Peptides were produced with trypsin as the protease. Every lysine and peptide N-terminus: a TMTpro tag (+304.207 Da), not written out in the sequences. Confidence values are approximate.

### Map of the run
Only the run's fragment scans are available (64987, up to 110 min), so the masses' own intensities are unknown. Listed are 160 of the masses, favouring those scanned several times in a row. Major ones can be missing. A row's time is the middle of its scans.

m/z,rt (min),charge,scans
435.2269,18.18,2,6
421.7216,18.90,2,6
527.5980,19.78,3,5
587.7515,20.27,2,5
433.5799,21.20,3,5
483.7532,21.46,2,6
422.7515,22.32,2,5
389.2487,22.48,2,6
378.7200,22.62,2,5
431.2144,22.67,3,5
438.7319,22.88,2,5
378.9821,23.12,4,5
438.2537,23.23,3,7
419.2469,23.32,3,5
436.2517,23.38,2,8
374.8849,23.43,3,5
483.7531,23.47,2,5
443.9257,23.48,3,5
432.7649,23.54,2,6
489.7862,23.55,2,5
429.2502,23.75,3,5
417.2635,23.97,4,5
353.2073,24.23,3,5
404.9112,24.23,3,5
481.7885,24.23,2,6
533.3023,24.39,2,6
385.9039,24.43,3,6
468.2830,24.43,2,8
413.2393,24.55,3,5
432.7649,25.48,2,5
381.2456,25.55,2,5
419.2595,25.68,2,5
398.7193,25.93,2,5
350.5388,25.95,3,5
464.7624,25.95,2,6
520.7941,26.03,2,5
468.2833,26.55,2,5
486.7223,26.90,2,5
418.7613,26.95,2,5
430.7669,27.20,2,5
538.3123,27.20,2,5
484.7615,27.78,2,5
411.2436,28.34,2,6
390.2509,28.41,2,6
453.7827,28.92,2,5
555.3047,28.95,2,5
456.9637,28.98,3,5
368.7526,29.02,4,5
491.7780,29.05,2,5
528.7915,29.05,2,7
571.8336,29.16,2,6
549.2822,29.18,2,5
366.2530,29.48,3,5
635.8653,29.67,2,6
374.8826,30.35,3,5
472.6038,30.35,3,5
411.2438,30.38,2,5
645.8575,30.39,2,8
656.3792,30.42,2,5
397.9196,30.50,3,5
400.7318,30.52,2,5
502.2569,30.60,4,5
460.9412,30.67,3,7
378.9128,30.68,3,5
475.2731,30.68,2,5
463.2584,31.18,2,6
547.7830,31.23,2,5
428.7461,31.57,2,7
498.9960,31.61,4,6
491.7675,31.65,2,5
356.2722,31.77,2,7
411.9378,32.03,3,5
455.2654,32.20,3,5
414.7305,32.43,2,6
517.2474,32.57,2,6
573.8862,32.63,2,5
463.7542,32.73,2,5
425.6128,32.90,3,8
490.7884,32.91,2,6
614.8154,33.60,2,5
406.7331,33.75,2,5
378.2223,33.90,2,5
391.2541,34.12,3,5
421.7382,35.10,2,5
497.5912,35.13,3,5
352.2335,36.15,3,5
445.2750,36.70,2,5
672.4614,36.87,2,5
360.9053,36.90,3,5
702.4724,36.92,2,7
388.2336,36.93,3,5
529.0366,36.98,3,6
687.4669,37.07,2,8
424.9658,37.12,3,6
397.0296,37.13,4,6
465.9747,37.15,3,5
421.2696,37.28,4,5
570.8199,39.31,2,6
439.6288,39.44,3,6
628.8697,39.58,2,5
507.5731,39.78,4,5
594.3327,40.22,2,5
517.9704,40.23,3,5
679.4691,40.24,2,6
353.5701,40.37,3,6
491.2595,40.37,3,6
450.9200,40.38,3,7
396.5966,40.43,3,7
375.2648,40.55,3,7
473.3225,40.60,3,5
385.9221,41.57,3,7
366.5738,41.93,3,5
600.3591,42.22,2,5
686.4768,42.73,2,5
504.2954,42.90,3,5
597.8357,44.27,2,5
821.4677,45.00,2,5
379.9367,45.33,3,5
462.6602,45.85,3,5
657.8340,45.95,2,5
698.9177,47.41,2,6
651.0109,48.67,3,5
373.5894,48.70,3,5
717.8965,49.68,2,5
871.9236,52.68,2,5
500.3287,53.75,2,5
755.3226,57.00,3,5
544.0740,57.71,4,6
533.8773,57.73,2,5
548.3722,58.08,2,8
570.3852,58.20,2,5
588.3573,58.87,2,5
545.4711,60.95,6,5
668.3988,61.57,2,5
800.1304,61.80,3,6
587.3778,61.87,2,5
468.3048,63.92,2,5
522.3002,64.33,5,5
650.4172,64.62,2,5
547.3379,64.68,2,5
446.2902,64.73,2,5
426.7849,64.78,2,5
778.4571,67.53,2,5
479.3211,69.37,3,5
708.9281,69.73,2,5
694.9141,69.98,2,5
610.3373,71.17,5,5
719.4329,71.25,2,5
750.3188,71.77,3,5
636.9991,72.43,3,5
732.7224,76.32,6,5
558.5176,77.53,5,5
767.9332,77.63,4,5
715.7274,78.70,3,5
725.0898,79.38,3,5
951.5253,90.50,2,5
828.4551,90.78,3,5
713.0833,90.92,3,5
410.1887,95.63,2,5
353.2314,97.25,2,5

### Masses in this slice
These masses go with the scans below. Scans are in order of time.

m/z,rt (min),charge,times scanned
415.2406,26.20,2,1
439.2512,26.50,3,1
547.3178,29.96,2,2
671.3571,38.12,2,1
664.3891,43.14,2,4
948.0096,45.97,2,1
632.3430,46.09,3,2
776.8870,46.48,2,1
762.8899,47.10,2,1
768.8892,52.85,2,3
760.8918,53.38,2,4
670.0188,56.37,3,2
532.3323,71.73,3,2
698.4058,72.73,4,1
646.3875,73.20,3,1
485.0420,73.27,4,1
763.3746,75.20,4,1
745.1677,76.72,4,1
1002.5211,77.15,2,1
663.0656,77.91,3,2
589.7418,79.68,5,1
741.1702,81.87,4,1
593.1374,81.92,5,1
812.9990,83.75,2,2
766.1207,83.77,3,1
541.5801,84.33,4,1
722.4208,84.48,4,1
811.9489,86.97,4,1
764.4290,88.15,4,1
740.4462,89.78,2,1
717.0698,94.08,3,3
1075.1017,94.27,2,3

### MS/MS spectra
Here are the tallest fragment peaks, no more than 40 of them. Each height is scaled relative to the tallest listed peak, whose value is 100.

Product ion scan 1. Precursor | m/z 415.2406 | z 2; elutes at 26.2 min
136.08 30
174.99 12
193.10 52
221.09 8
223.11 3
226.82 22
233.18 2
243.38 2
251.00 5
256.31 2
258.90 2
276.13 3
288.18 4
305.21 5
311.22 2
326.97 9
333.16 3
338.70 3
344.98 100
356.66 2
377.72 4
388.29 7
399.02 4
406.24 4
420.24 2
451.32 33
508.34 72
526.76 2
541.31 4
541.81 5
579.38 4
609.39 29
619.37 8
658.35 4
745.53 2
Likeliest peptide: none found

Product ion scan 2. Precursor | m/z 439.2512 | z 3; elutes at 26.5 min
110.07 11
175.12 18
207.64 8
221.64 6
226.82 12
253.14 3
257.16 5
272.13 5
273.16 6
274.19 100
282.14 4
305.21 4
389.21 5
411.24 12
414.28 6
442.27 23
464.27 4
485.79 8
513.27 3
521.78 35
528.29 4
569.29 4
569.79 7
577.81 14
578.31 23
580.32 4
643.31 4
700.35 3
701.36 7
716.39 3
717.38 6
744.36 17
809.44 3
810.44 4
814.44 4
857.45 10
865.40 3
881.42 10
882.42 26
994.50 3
Likeliest peptide: HITDRDVR
Estimated confidence: almost certain
Identified fragments: 274.19 y2; 521.78 b6^2; 442.27 b1; 175.12 y1; 744.36 y6-NH3; 110.07 imm H; 857.45 y7-NH3; 273.16 y4^2; 414.28 a1; 221.64 b1^2; 389.21 y3; 257.16 y2-NH3; 272.13 int. DR; 305.21 cleaved tag; 643.31 y5-NH3; 464.27 b5^2; 528.29 y4-NH3; 513.27 b6-NH3^2

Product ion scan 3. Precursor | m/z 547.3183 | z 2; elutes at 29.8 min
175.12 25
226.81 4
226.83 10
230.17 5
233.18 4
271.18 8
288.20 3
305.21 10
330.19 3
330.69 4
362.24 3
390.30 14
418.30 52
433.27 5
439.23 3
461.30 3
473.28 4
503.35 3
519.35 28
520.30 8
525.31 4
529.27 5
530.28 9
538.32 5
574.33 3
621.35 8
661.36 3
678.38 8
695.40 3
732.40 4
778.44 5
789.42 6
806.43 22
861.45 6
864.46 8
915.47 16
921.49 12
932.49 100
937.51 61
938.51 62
Likeliest peptide: GASTGQLR
Estimated confidence: almost certain
Identified fragments: 175.12 y1; 806.43 b6; 305.21 cleaved tag; 621.35 b4; 678.38 b5; 271.18 y2-NH3; 520.30 b3; 538.32 precursor-H2O^2; 778.44 a6; 433.27 b2; 473.28 y4; 732.40 y7; 661.36 y6; 288.20 y2; 362.24 b1; 574.33 y5

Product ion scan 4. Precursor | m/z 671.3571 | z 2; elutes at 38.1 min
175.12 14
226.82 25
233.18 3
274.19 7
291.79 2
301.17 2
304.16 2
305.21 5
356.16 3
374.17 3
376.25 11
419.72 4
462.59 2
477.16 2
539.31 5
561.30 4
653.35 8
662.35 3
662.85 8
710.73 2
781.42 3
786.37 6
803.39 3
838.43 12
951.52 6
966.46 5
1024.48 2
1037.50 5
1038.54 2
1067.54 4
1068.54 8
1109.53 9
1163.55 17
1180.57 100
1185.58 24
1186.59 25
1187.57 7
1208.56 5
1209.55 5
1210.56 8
Likeliest peptide: AYNQGLSER
Estimated confidence: almost certain
Identified fragments: 175.12 y1; 838.43 b5; 376.25 b1; 653.35 b3; 662.85 precursor-NH3^2; 951.52 b6; 786.37 y7-NH3; 966.46 y8; 539.31 b2; 305.21 cleaved tag; 561.30 y5; 781.42 b4; 374.17 y3-NH3; 803.39 y7; 662.35 precursor-H2O^2; 1038.54 b7; 304.16 y2

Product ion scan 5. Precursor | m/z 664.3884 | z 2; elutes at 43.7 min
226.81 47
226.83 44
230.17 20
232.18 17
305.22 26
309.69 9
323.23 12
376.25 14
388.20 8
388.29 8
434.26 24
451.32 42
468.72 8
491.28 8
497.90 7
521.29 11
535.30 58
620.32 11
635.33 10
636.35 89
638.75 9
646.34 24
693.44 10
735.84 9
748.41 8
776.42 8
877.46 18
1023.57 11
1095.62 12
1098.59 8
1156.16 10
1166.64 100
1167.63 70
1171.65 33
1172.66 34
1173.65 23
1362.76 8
Likeliest peptide: ADGSLEK
Estimated confidence: about even
Identified fragments: 451.32 y1; 305.22 cleaved tag; 877.46 b6; 376.25 b1; 635.33 b4; 693.44 y3; 748.41 b5; 491.28 b2

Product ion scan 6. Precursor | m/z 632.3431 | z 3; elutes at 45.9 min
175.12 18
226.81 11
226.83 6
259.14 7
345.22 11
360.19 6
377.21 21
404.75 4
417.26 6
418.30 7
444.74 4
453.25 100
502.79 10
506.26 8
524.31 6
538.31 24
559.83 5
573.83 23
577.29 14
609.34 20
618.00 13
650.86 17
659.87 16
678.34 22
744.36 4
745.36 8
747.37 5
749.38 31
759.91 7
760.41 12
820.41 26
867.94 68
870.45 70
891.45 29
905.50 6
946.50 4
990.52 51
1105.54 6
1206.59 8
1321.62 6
Likeliest peptide: IRDTDVAAATAETTR
Estimated confidence: almost certain
Identified fragments: 453.25 b5^2; 990.52 y10; 749.38 y7; 891.45 y9; 820.41 y8; 538.31 b7^2; 573.83 b8^2; 678.34 y6; 377.21 y3; 609.34 b9^2; 175.12 y1; 650.86 b10-H2O^2; 659.87 b10^2; 577.29 y5; 760.41 b12^2 13C; 345.22 b3^2; 502.79 b6^2; 506.26 y4; 1206.59 y12; 759.91 b12^2; 418.30 b1; 259.14 y2-NH3; 1321.62 y13; 905.50 b5; 360.19 y3-NH3; 1105.54 y11; 444.74 b5-NH3^2

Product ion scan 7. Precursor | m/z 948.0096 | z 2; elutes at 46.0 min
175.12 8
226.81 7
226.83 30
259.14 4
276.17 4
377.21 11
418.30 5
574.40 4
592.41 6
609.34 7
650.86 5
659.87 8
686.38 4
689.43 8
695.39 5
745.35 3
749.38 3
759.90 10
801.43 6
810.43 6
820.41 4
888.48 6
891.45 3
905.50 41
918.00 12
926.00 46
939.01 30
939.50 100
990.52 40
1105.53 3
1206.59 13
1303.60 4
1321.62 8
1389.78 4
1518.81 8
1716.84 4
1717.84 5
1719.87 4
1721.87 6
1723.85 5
The same neutral mass as scan 6, at another charge and at about the same time. Recurring here: that scan's y3, y7, y8, y9, y10, y11, y12 and y13.
Likeliest peptide: IRDTDVAAATAETTR
Estimated confidence: almost certain
Identified fragments: 939.50 precursor-NH3^2; 905.50 b5; 990.52 y10; 939.01 precursor-H2O^2; 1206.59 y12; 377.21 y3; 759.90 b12^2; 1321.62 y13; 1518.81 b12; 659.87 b10^2; 175.12 y1; 689.43 b3; 609.34 b9^2; 801.43 b13-H2O^2; 888.48 b5-NH3; 810.43 b13^2; 695.39 b11^2; 650.86 b10-H2O^2; 418.30 b1; 686.38 b11-H2O^2; 259.14 y2-NH3; 574.40 b2; 820.41 y8; 276.17 y2; 1303.60 y13-H2O; 891.45 y9; 1105.53 y11; 749.38 y7

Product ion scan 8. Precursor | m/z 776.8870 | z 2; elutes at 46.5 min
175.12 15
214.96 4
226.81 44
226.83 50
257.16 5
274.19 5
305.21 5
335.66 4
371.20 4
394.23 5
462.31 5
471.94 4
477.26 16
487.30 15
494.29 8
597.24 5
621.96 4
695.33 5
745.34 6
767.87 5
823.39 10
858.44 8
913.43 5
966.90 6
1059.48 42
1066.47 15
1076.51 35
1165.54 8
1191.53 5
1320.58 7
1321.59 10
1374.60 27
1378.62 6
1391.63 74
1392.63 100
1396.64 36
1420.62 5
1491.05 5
Likeliest peptide: GDW(diox)QNEVNVR
Estimated confidence: highly likely
Identified fragments: 1059.48 y8-NH3; 1076.51 y8; 477.26 b2; 1066.47 b6; 487.30 y4; 175.12 y1; 823.39 b4; 858.44 y7; 1165.54 b7; 1191.53 y9; 257.16 y2-NH3; 695.33 b3; 305.21 cleaved tag; 274.19 y2; 767.87 precursor-H2O^2; 371.20 y3-NH3

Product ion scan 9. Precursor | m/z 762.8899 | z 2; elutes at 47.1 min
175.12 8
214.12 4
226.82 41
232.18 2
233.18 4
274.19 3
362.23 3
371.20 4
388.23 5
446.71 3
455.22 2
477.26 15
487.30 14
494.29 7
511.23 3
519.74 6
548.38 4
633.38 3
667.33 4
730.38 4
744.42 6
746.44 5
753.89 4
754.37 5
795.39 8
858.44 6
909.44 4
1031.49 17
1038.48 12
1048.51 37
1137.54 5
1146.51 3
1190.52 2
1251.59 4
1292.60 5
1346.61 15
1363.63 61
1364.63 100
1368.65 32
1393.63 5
Relative to scan 8, the neutral mass is about 27.99 Da lighter. The peaks in common include scan 8's b2, y1, y2, y4 and y7. Moved by the same mass: scan 8's b3 to 667.33, b4 to 795.39, b6 to 1038.48, b7 to 1137.54, y8 to 1048.51.
Likeliest peptide: GDW(kyn)QNEVNVR
Estimated confidence: highly likely
Identified fragments: 1048.51 y8; 1031.49 y8-NH3; 477.26 b2; 487.30 y4; 1038.48 b6; 175.12 y1; 795.39 b4; 858.44 y7; 388.23 y3; 754.37 precursor-NH3^2; 1137.54 b7; 667.33 b3; 909.44 b5; 1251.59 b8; 753.89 precursor-H2O^2; 371.20 y3-NH3; 730.38 y6; 274.19 y2; 362.23 b1; 1146.51 y9-NH3

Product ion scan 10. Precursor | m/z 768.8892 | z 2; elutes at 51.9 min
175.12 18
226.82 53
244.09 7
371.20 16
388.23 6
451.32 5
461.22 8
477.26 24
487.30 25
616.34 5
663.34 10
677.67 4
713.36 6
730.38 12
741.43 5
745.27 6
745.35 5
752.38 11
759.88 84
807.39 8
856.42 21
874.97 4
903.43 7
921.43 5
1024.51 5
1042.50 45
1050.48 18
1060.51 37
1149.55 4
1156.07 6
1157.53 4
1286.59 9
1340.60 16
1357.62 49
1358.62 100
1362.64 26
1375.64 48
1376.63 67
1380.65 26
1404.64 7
Likeliest peptide: GDW(ox)QNEVNVR
Estimated confidence: less likely
Identified fragments: 759.88 precursor-H2O^2; 1042.50 y8-H2O; 1060.51 y8; 487.30 y4; 477.26 b2; 1050.48 b6; 175.12 y1; 371.20 y3-NH3; 730.38 y6; 807.39 b4; 903.43 b5-H2O; 244.09 int. NE; 388.23 y3; 713.36 y6-NH3; 921.43 b5; 616.34 y5; 1157.53 y9-H2O; 1149.55 b7

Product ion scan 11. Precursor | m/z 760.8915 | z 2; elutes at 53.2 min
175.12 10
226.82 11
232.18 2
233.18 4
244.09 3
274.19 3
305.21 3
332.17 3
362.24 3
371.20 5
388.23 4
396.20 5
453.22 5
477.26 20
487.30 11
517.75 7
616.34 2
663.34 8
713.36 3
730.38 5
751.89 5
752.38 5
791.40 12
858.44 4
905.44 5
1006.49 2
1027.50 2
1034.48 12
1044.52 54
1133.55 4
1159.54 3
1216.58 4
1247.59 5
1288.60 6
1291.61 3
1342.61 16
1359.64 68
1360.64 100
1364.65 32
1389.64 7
Against scan 9, the neutral mass is about 4.00 Da lighter. Recurring here: scan 9's b1, b2, y1, y2, y3, y4, y6 and y7. Shifted by that mass: that scan's b3 to 663.34, b4 to 791.40, b5 to 905.44, b6 to 1034.48, b7 to 1133.55.
Likeliest peptide: GDWQNEVNVR
Estimated confidence: almost certain
Identified fragments: 1044.52 y8; 477.26 b2; 1034.48 b6; 791.40 b4; 487.30 y4; 175.12 y1; 663.34 b3; 371.20 y3-NH3; 751.89 precursor-H2O^2; 730.38 y6; 1247.59 b8; 752.38 precursor-NH3^2; 905.44 b5; 1133.55 b7; 388.23 y3; 858.44 y7; 274.19 y2; 362.24 b1; 1159.54 y9; 713.36 y6-NH3; 305.21 cleaved tag; 1027.50 y8-NH3; 1006.49 a6; 616.34 y5

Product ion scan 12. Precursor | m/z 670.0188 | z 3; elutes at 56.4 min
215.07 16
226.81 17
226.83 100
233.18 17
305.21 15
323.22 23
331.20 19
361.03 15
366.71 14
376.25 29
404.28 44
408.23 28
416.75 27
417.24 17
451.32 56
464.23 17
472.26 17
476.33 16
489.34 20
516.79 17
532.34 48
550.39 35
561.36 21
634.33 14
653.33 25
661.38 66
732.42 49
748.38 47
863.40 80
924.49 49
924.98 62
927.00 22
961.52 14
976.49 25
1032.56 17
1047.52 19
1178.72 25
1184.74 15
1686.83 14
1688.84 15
Likeliest peptide: VQEATQAIN(deam)NVAGTMR
Estimated confidence: almost certain
Identified fragments: 863.40 y8; 661.38 b3; 732.42 b4; 532.34 b2; 748.38 y7; 404.28 b1; 976.49 y9; 1047.52 y10; 464.23 y4; 1032.56 b7; 305.21 cleaved tag; 961.52 b6; 634.33 y6

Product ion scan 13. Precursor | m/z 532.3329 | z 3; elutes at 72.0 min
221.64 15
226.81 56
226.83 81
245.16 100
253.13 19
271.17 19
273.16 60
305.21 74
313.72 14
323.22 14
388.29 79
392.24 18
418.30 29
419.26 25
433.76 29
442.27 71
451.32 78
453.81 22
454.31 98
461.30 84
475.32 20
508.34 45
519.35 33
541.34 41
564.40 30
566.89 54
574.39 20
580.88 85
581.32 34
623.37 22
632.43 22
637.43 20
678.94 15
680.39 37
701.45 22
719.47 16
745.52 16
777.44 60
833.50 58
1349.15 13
Likeliest peptide: HVLETFLK
Estimated confidence: about even
Identified fragments: 451.32 y1; 305.21 cleaved tag; 442.27 b1; 541.34 b2; 564.40 y2; 433.76 b5-H2O^2; 271.17 b2^2; 392.24 b4^2; 221.64 b1^2

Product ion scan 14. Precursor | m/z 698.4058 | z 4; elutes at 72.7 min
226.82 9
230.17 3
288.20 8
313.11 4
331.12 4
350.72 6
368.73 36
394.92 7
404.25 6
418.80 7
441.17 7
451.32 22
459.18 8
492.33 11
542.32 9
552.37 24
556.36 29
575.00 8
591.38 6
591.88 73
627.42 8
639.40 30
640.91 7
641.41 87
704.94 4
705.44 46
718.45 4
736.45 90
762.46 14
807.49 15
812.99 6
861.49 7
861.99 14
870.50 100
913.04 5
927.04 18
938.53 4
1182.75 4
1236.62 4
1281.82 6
Likeliest peptide: KVFQAVQNTDLMAPSTK
Estimated confidence: almost certain
Identified fragments: 870.50 b10^2; 736.45 y4; 641.41 b6^2; 591.88 b5^2; 705.44 b7^2; 368.73 y4^2; 639.40 y3; 556.36 b4^2; 552.37 y2; 451.32 y1; 927.04 b11^2; 807.49 y5; 861.99 b10-NH3^2; 762.46 b8^2; 492.33 b3^2; 459.18 int. QNTD; 418.80 b2^2; 861.49 b10-H2O^2; 1281.82 b6; 812.99 b9^2; 404.25 y5^2; 331.12 int. NTD; 1182.75 b5; 313.11 int. NTD-H2O; 938.53 y6

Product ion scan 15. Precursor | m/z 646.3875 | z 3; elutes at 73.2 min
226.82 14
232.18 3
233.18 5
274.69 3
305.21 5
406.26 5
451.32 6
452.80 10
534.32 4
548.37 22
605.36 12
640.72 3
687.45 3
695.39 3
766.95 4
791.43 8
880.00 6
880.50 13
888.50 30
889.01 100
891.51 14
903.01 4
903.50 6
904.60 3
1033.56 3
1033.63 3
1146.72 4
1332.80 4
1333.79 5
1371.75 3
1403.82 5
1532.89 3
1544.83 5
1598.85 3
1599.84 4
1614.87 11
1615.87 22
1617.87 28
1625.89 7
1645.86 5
Likeliest peptide: TQAWLESLRPK
Estimated confidence: almost certain
Identified fragments: 548.37 y2; 605.36 b3; 452.80 y5^2; 791.43 b4; 451.32 y1; 406.26 b1; 305.21 cleaved tag; 1333.79 y8 13C; 1403.82 y9; 1332.80 y8; 534.32 b2; 1146.72 y7; 640.72 precursor-NH3^3; 1033.63 y6; 687.45 y3-NH3; 695.39 b9^2; 274.69 y2^2; 1033.56 b6; 904.60 y5

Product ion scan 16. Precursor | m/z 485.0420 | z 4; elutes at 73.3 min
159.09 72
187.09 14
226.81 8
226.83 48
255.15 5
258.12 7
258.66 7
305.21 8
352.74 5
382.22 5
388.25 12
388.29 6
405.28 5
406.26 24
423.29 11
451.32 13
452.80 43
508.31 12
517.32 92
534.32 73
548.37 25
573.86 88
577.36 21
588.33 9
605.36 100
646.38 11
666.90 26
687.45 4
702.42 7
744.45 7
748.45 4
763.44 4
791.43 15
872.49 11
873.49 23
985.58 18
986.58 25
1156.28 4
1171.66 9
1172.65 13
The same neutral mass as scan 15, at another charge and at about the same time. Recurring here: scan 15's b1, b2, b3, b4, y1, y2 and y5^2.
Likeliest peptide: TQAWLESLRPK
Estimated confidence: almost certain
Identified fragments: 605.36 b3; 517.32 y6^2; 573.86 y7^2; 534.32 b2; 159.09 imm W; 452.80 y5^2; 666.90 y8^2; 548.37 y2; 406.26 b1; 577.36 a3; 791.43 b4; 451.32 y1; 508.31 y6-H2O^2; 588.33 b3-NH3; 305.21 cleaved tag; 702.42 y9^2; 258.12 int. AW; 352.74 y3^2; 763.44 a4; 687.45 y3-NH3

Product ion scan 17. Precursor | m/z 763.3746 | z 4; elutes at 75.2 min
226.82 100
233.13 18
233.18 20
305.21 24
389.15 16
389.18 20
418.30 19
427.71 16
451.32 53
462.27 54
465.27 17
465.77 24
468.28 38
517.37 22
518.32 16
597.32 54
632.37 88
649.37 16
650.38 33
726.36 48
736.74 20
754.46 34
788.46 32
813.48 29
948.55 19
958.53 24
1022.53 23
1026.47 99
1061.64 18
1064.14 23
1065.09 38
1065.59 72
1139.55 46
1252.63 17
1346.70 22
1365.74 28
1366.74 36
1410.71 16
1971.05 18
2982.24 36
Likeliest peptide: YEEQGDLIQMEPYQSM(ox)GVGISVTR
Estimated confidence: highly likely
Identified fragments: 1026.47 b6; 632.37 y6; 462.27 y4; 597.32 b2; 726.36 b3; 1139.55 b7; 468.28 b1; 788.46 y8; 958.53 y10-CH4SO; 305.21 cleaved tag; 1022.53 y10; 1346.70 y13-CH4SO; 389.18 int. PYQ; 1252.63 b8; 389.15 int. QME; 1410.71 y13

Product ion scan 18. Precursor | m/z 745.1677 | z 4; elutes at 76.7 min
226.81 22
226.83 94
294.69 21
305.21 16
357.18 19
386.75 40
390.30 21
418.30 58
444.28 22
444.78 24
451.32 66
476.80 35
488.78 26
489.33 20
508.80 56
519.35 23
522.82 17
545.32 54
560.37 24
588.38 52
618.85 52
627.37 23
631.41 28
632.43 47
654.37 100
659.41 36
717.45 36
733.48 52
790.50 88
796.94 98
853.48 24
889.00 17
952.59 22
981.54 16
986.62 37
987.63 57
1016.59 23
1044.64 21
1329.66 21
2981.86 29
Likeliest peptide: RTNVSNIFAIGDIAGQPM(ox)LAHK
Estimated confidence: almost certain
Identified fragments: 654.37 b9^2; 796.94 b12^2; 451.32 y1; 508.80 y6^2; 545.32 b7^2; 618.85 b8^2; 588.38 y2; 659.41 y3; 476.80 y6-CH4SO^2; 488.78 b6^2; 853.48 b13^2; 1016.59 y6; 952.59 y6-CH4SO; 294.69 y2^2; 357.18 int. AIGD; 889.00 b14^2; 981.54 b16^2; 305.21 cleaved tag

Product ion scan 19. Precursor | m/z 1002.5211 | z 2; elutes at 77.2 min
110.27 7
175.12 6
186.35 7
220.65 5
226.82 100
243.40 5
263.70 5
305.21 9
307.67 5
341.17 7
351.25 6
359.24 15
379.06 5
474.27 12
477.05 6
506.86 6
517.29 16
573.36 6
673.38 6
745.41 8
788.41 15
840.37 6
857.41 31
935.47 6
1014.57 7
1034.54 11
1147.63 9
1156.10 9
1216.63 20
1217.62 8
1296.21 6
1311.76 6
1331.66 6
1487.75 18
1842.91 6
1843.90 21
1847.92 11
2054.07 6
Likeliest peptide: PDGVDFVIPGNDDAIR
Estimated confidence: almost certain
Identified fragments: 857.41 y8; 1216.63 y11; 1487.75 y14; 517.29 b2; 359.24 y3; 788.41 b5; 474.27 y4; 1034.54 b7; 1147.63 b8; 305.21 cleaved tag; 935.47 b6; 175.12 y1; 673.38 b4; 1331.66 y12

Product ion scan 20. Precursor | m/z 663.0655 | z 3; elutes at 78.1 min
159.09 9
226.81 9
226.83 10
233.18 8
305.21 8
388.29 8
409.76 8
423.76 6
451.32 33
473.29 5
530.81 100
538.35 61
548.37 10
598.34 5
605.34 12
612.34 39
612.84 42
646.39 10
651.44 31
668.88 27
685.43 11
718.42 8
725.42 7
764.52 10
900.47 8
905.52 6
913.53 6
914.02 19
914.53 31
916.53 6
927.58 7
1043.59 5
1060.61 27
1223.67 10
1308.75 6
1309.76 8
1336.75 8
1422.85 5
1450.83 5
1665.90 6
Likeliest peptide: RAQSVVDYLISK
Estimated confidence: almost certain
Identified fragments: 530.81 b7^2; 538.35 y2; 612.84 b8^2 13C; 612.34 b8^2; 451.32 y1; 651.44 y3; 668.88 b9^2; 1060.61 b7; 1223.67 b8; 764.52 y4; 1336.75 b9; 305.21 cleaved tag; 1309.76 y9-H2O; 927.58 y5; 725.42 b10^2; 1308.75 a9; 423.76 b5^2; 1043.59 b7-NH3; 473.29 b6^2

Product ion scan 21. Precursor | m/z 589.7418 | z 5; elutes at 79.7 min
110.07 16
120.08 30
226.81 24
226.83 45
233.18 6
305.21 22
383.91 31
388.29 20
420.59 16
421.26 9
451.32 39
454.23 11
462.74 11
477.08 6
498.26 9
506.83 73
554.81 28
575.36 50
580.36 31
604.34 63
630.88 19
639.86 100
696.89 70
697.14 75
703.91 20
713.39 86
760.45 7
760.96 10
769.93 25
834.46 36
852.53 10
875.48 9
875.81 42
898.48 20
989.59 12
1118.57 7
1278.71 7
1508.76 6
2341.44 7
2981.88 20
Likeliest peptide: ANYRDALVAFLEQHKEK
Estimated confidence: almost certain
Identified fragments: 639.86 b9^2; 713.39 b10^2; 506.83 y3^2; 604.34 b8^2; 575.36 y4^2; 451.32 y1; 834.46 b12^2; 580.36 y2; 383.91 y4^3; 120.08 imm F; 554.81 b7^2; 769.93 b11^2; 305.21 cleaved tag; 898.48 b13^2; 703.91 y6^2; 630.88 y5-NH3^2; 110.07 imm H; 462.74 b5^2; 454.23 b5-NH3^2; 760.96 y7^2 13C; 498.26 b6^2; 1278.71 b9; 760.45 y7^2

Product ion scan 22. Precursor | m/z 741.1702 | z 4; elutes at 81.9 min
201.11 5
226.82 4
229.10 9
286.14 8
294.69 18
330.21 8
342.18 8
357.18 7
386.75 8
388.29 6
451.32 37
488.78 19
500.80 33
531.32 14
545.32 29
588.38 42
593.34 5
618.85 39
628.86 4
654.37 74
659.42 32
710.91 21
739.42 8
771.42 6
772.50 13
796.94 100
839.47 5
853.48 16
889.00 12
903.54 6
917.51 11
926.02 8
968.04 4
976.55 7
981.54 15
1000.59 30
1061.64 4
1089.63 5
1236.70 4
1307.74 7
Compared with scan 18, this peptide measures about 15.99 Da lighter. Recurring here: scan 18's b12^2, b13^2, b14^2, b16^2, y1, y2, y2^2 and y3. Moved by the same mass, divided by the ion's charge: scan 18's y6 to 1000.59, y6^2 to 500.80.
Likeliest peptide: RTNVSNIFAIGDIAGQPMLAHK
Estimated confidence: almost certain
Identified fragments: 796.94 b12^2; 654.37 b9^2; 588.38 y2; 618.85 b8^2; 451.32 y1; 500.80 y6^2; 659.42 y3; 1000.59 y6; 545.32 b7^2; 710.91 b10^2; 488.78 b6^2; 294.69 y2^2; 853.48 b13^2; 981.54 b16^2; 772.50 y4; 889.00 b14^2; 917.51 b15^2; 229.10 int. PM; 342.18 int. PML; 286.14 int. IGD; 739.42 b11^2; 330.21 y3^2; 386.75 y4^2; 357.18 int. AIGD; 1307.74 b9; 976.55 b6; 771.42 y12^2; 903.54 y5; 1089.63 b7; 593.34 y8^2; 201.11 int. PM-CO; 1236.70 b8; 1061.64 a7; 628.86 y9^2

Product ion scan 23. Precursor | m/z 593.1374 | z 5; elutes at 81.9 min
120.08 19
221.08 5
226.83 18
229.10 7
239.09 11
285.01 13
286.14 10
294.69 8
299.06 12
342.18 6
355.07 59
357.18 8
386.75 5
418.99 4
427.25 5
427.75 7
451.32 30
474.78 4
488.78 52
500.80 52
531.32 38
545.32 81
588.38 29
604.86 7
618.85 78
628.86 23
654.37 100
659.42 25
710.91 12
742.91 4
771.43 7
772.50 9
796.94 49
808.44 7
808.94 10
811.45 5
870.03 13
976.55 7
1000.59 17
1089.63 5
Same neutral mass as scan 22, in a different charge state and at about the same time. The peaks in common include that scan's y2^2, y3, y4, y4^2, y6, y6^2, y9^2 and y12^2.
Likeliest peptide: RTNVSNIFAIGDIAGQPMLAHK
Estimated confidence: almost certain
Identified fragments: 654.37 b9^2; 545.32 b7^2; 618.85 b8^2; 500.80 y6^2; 488.78 b6^2; 796.94 b12^2; 451.32 y1; 588.38 y2; 659.42 y3; 628.86 y9^2; 120.08 imm F; 1000.59 y6; 710.91 b10^2; 286.14 int. IGD; 772.50 y4; 294.69 y2^2; 357.18 int. AIGD; 771.43 y12^2; 229.10 int. PM; 976.55 b6; 342.18 int. PML; 1089.63 b7; 386.75 y4^2; 742.91 y11^2

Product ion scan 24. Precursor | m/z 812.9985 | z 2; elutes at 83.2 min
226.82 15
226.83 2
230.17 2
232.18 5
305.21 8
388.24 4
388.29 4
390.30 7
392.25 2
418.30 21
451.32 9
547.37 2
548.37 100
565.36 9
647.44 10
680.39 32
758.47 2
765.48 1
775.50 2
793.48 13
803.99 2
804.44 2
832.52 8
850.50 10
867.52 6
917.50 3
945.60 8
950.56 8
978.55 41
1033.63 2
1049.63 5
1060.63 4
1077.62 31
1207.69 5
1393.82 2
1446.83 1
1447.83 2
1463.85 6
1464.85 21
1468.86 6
Likeliest peptide: LFDLGQVPK
Estimated confidence: almost certain
Identified fragments: 548.37 y2; 978.55 b6; 680.39 b3; 1077.62 b7; 418.30 b1; 793.48 b4; 850.50 b5; 647.44 y3; 565.36 b2; 451.32 y1; 950.56 a6; 305.21 cleaved tag; 945.60 y6; 832.52 y5; 390.30 a1; 1207.69 y8; 1049.63 a7; 1060.63 y7; 803.99 precursor-H2O^2; 775.50 y4; 758.47 y4-NH3; 765.48 a4

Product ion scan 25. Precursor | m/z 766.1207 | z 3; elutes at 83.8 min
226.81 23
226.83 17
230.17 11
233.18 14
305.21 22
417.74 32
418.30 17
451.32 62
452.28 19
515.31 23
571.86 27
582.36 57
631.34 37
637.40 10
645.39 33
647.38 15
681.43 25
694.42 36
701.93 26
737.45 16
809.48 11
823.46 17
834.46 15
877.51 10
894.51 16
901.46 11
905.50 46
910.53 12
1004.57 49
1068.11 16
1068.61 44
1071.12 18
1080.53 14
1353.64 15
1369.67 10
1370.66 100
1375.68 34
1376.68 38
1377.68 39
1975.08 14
Likeliest peptide: YKELFLAEGWK
Estimated confidence: almost certain
Identified fragments: 451.32 y1; 694.42 y3; 645.39 b5^2; 571.86 b4^2; 701.93 b6^2; 515.31 b3^2; 305.21 cleaved tag; 823.46 y4; 737.45 b7^2; 637.40 y2
Looks chimeric with: LTGSNGAVPVWTQVMK, charge 3, m/z 766.10; its peaks: 582.36 y2; 681.43 y3; 809.48 y4; 834.46 b6; 905.50 b7; 910.53 y5; 1004.57 b8

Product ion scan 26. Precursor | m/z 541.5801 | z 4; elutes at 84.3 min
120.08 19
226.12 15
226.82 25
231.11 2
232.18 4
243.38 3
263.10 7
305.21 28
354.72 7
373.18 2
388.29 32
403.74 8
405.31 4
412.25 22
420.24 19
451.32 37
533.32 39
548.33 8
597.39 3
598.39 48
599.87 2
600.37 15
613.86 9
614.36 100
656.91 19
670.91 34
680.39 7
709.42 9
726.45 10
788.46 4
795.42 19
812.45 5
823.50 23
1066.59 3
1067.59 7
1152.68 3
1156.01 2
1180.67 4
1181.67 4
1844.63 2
Likeliest peptide: DLFDKLPQFK
Estimated confidence: almost certain
Identified fragments: 614.36 b5^2; 598.39 y2; 533.32 b2; 451.32 y1; 670.91 b6^2; 305.21 cleaved tag; 823.50 y4; 412.25 y4^2; 795.42 b4; 420.24 b1; 120.08 imm F; 226.12 int. PQ; 726.45 y3; 709.42 y3-NH3; 548.33 int. DK; 403.74 y4-NH3^2; 263.10 int. FD; 680.39 b3; 373.18 int. PQF

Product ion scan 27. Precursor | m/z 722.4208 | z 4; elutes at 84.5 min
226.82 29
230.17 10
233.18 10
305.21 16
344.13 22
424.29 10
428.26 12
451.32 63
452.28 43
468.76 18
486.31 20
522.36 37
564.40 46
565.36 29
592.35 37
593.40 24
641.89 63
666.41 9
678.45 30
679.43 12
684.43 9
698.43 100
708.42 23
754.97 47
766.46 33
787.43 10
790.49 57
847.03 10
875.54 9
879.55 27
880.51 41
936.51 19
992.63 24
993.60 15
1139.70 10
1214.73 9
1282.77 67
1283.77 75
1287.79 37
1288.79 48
Likeliest peptide: SFKPDVIIALGGGSPMDAAK
Estimated confidence: almost certain
Identified fragments: 698.43 b7^2; 1283.77 b6 13C; 1282.77 b6; 451.32 y1; 641.89 b6^2; 790.49 b9^2; 754.97 b8^2; 592.35 b5^2; 522.36 y2; 593.40 y3; 708.42 y4; 344.13 int. PMD; 486.31 b3^2; 936.51 y6; 468.76 y6^2; 305.21 cleaved tag; 847.03 b10^2; 875.54 b11^2

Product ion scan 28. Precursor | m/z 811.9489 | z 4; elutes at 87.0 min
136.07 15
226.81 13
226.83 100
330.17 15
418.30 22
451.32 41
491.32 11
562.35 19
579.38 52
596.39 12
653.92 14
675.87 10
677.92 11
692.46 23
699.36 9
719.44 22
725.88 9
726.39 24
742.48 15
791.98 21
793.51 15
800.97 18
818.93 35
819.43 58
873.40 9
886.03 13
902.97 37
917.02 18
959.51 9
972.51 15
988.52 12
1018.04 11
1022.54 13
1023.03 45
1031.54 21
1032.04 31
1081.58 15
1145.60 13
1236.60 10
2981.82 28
Likeliest peptide: IYDQMLRPEWPALGSVQYTIQK
Estimated confidence: highly likely
Identified fragments: 819.43 b10^2 13C; 579.38 y2; 1023.03 b15-NH3^2; 451.32 y1; 902.97 b12^2; 818.93 b10^2; 1032.04 b15^2 13C; 692.46 y3; 418.30 b1; 1031.54 b15^2; 562.35 y2-NH3; 136.07 imm Y; 793.51 y4; 1022.54 b15-H2O^2; 725.88 b9^2; 959.51 b13^2

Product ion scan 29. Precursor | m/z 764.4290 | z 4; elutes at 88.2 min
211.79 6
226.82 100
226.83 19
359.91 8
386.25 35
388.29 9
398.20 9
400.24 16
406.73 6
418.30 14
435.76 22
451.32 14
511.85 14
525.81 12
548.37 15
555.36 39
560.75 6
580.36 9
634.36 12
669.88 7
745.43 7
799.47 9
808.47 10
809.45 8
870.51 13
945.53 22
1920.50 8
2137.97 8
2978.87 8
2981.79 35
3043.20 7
Likeliest peptide: LHPFAPTAQAVGLIEM(ox)IHDLEK
Estimated confidence: almost certain
Identified fragments: 555.36 b2; 945.53 y5; 435.76 b5^2; 400.24 b4^2; 418.30 b1; 451.32 y1; 870.51 b5; 525.81 b7-H2O^2; 634.36 b9^2; 808.47 y4; 580.36 y2; 398.20 int. PTAQ; 799.47 b4; 809.45 y11^2; 669.88 b10^2

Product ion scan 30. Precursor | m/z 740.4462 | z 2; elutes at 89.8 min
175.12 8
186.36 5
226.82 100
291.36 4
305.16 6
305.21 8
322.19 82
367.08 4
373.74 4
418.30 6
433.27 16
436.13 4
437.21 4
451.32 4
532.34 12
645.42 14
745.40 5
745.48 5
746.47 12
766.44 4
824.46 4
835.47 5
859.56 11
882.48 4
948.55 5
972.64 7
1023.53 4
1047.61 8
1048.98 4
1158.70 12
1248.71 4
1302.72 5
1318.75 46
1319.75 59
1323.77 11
Likeliest peptide: QVLTLIADFR
Estimated confidence: almost certain
Identified fragments: 322.19 y2; 433.27 b1; 645.42 b3; 532.34 b2; 1158.70 b8; 746.47 b4; 859.56 b5; 305.21 cleaved tag; 1047.61 y9; 175.12 y1; 972.64 b6; 305.16 y2-NH3; 948.55 y8; 835.47 y7; 437.21 y3

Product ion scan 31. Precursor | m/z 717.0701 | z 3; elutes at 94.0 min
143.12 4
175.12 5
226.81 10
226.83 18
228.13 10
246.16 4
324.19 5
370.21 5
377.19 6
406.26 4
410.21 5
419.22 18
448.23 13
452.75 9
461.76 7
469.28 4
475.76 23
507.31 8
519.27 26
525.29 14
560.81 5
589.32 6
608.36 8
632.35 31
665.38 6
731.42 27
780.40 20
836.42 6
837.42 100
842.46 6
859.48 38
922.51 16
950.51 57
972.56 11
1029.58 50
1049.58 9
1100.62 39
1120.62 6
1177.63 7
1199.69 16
Likeliest peptide: TTTGDGIVAGLQVLAAMAR
Estimated confidence: almost certain
Identified fragments: 837.42 b6; 950.51 b7; 1029.58 y10; 1100.62 y11; 859.48 y8; 632.35 y6; 731.42 y7; 519.27 y5; 780.40 b5; 922.51 a7; 1199.69 y12; 448.23 y4; 972.56 y9; 228.13 int. QV; 1049.58 b8; 507.31 b2; 608.36 b3; 1177.63 b10; 665.38 b4; 1120.62 b9; 842.46 y8-NH3; 377.19 y3; 175.12 y1; 370.21 int. AGLQ; 246.16 y2; 406.26 b1

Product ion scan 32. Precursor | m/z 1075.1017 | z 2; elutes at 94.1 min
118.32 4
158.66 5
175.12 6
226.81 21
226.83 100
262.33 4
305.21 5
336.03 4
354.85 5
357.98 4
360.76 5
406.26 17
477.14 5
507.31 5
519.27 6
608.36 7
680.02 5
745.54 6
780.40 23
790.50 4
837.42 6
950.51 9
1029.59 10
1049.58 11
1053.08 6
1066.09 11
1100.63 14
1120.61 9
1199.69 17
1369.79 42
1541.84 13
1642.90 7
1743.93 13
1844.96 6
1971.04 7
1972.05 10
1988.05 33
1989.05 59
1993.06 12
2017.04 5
The same neutral mass as scan 31, at another charge and at about the same time. The peaks in common include scan 31's b7, b8, b9, y1, y5, y10, y11 and y12.
Likeliest peptide: TTTGDGIVAGLQVLAAMAR
Estimated confidence: almost certain
Identified fragments: 1369.79 y14; 780.40 b5; 1199.69 y12; 406.26 b1; 1100.63 y11; 1541.84 y16; 1743.93 y18; 1066.09 precursor-H2O^2; 1049.58 b8; 1029.59 y10; 950.51 b7; 1120.61 b9; 1642.90 y17; 608.36 b3; 519.27 y5; 837.42 b6; 175.12 y1; 305.21 cleaved tag; 507.31 b2

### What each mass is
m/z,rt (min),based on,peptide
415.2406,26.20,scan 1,unknown
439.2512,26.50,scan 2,HITDRDVR
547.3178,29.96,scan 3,GASTGQLR
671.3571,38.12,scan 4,AYNQGLSER
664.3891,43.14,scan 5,ADGSLEK (uncertain)
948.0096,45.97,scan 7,IRDTDVAAATAETTR
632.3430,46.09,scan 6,IRDTDVAAATAETTR
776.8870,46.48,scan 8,GDW(diox)QNEVNVR
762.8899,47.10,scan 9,GDW(kyn)QNEVNVR
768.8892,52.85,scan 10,GDW(ox)QNEVNVR (only a guess)
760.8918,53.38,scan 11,GDWQNEVNVR
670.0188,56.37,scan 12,VQEATQAIN(deam)NVAGTMR
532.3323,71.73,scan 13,HVLETFLK (uncertain)
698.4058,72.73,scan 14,KVFQAVQNTDLMAPSTK
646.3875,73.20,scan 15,TQAWLESLRPK
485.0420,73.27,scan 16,TQAWLESLRPK
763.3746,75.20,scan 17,YEEQGDLIQMEPYQSM(ox)GVGISVTR
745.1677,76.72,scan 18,RTNVSNIFAIGDIAGQPM(ox)LAHK
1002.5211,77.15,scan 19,PDGVDFVIPGNDDAIR
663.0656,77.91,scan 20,RAQSVVDYLISK
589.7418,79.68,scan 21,ANYRDALVAFLEQHKEK
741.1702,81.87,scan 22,RTNVSNIFAIGDIAGQPMLAHK
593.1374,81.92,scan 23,RTNVSNIFAIGDIAGQPMLAHK
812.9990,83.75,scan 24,LFDLGQVPK
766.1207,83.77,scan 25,YKELFLAEGWK
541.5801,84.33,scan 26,DLFDKLPQFK
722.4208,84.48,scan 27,SFKPDVIIALGGGSPMDAAK
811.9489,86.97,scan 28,IYDQMLRPEWPALGSVQYTIQK
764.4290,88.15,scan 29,LHPFAPTAQAVGLIEM(ox)IHDLEK
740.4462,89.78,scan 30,QVLTLIADFR
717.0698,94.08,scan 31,TTTGDGIVAGLQVLAAMAR
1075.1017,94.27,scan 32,TTTGDGIVAGLQVLAAMAR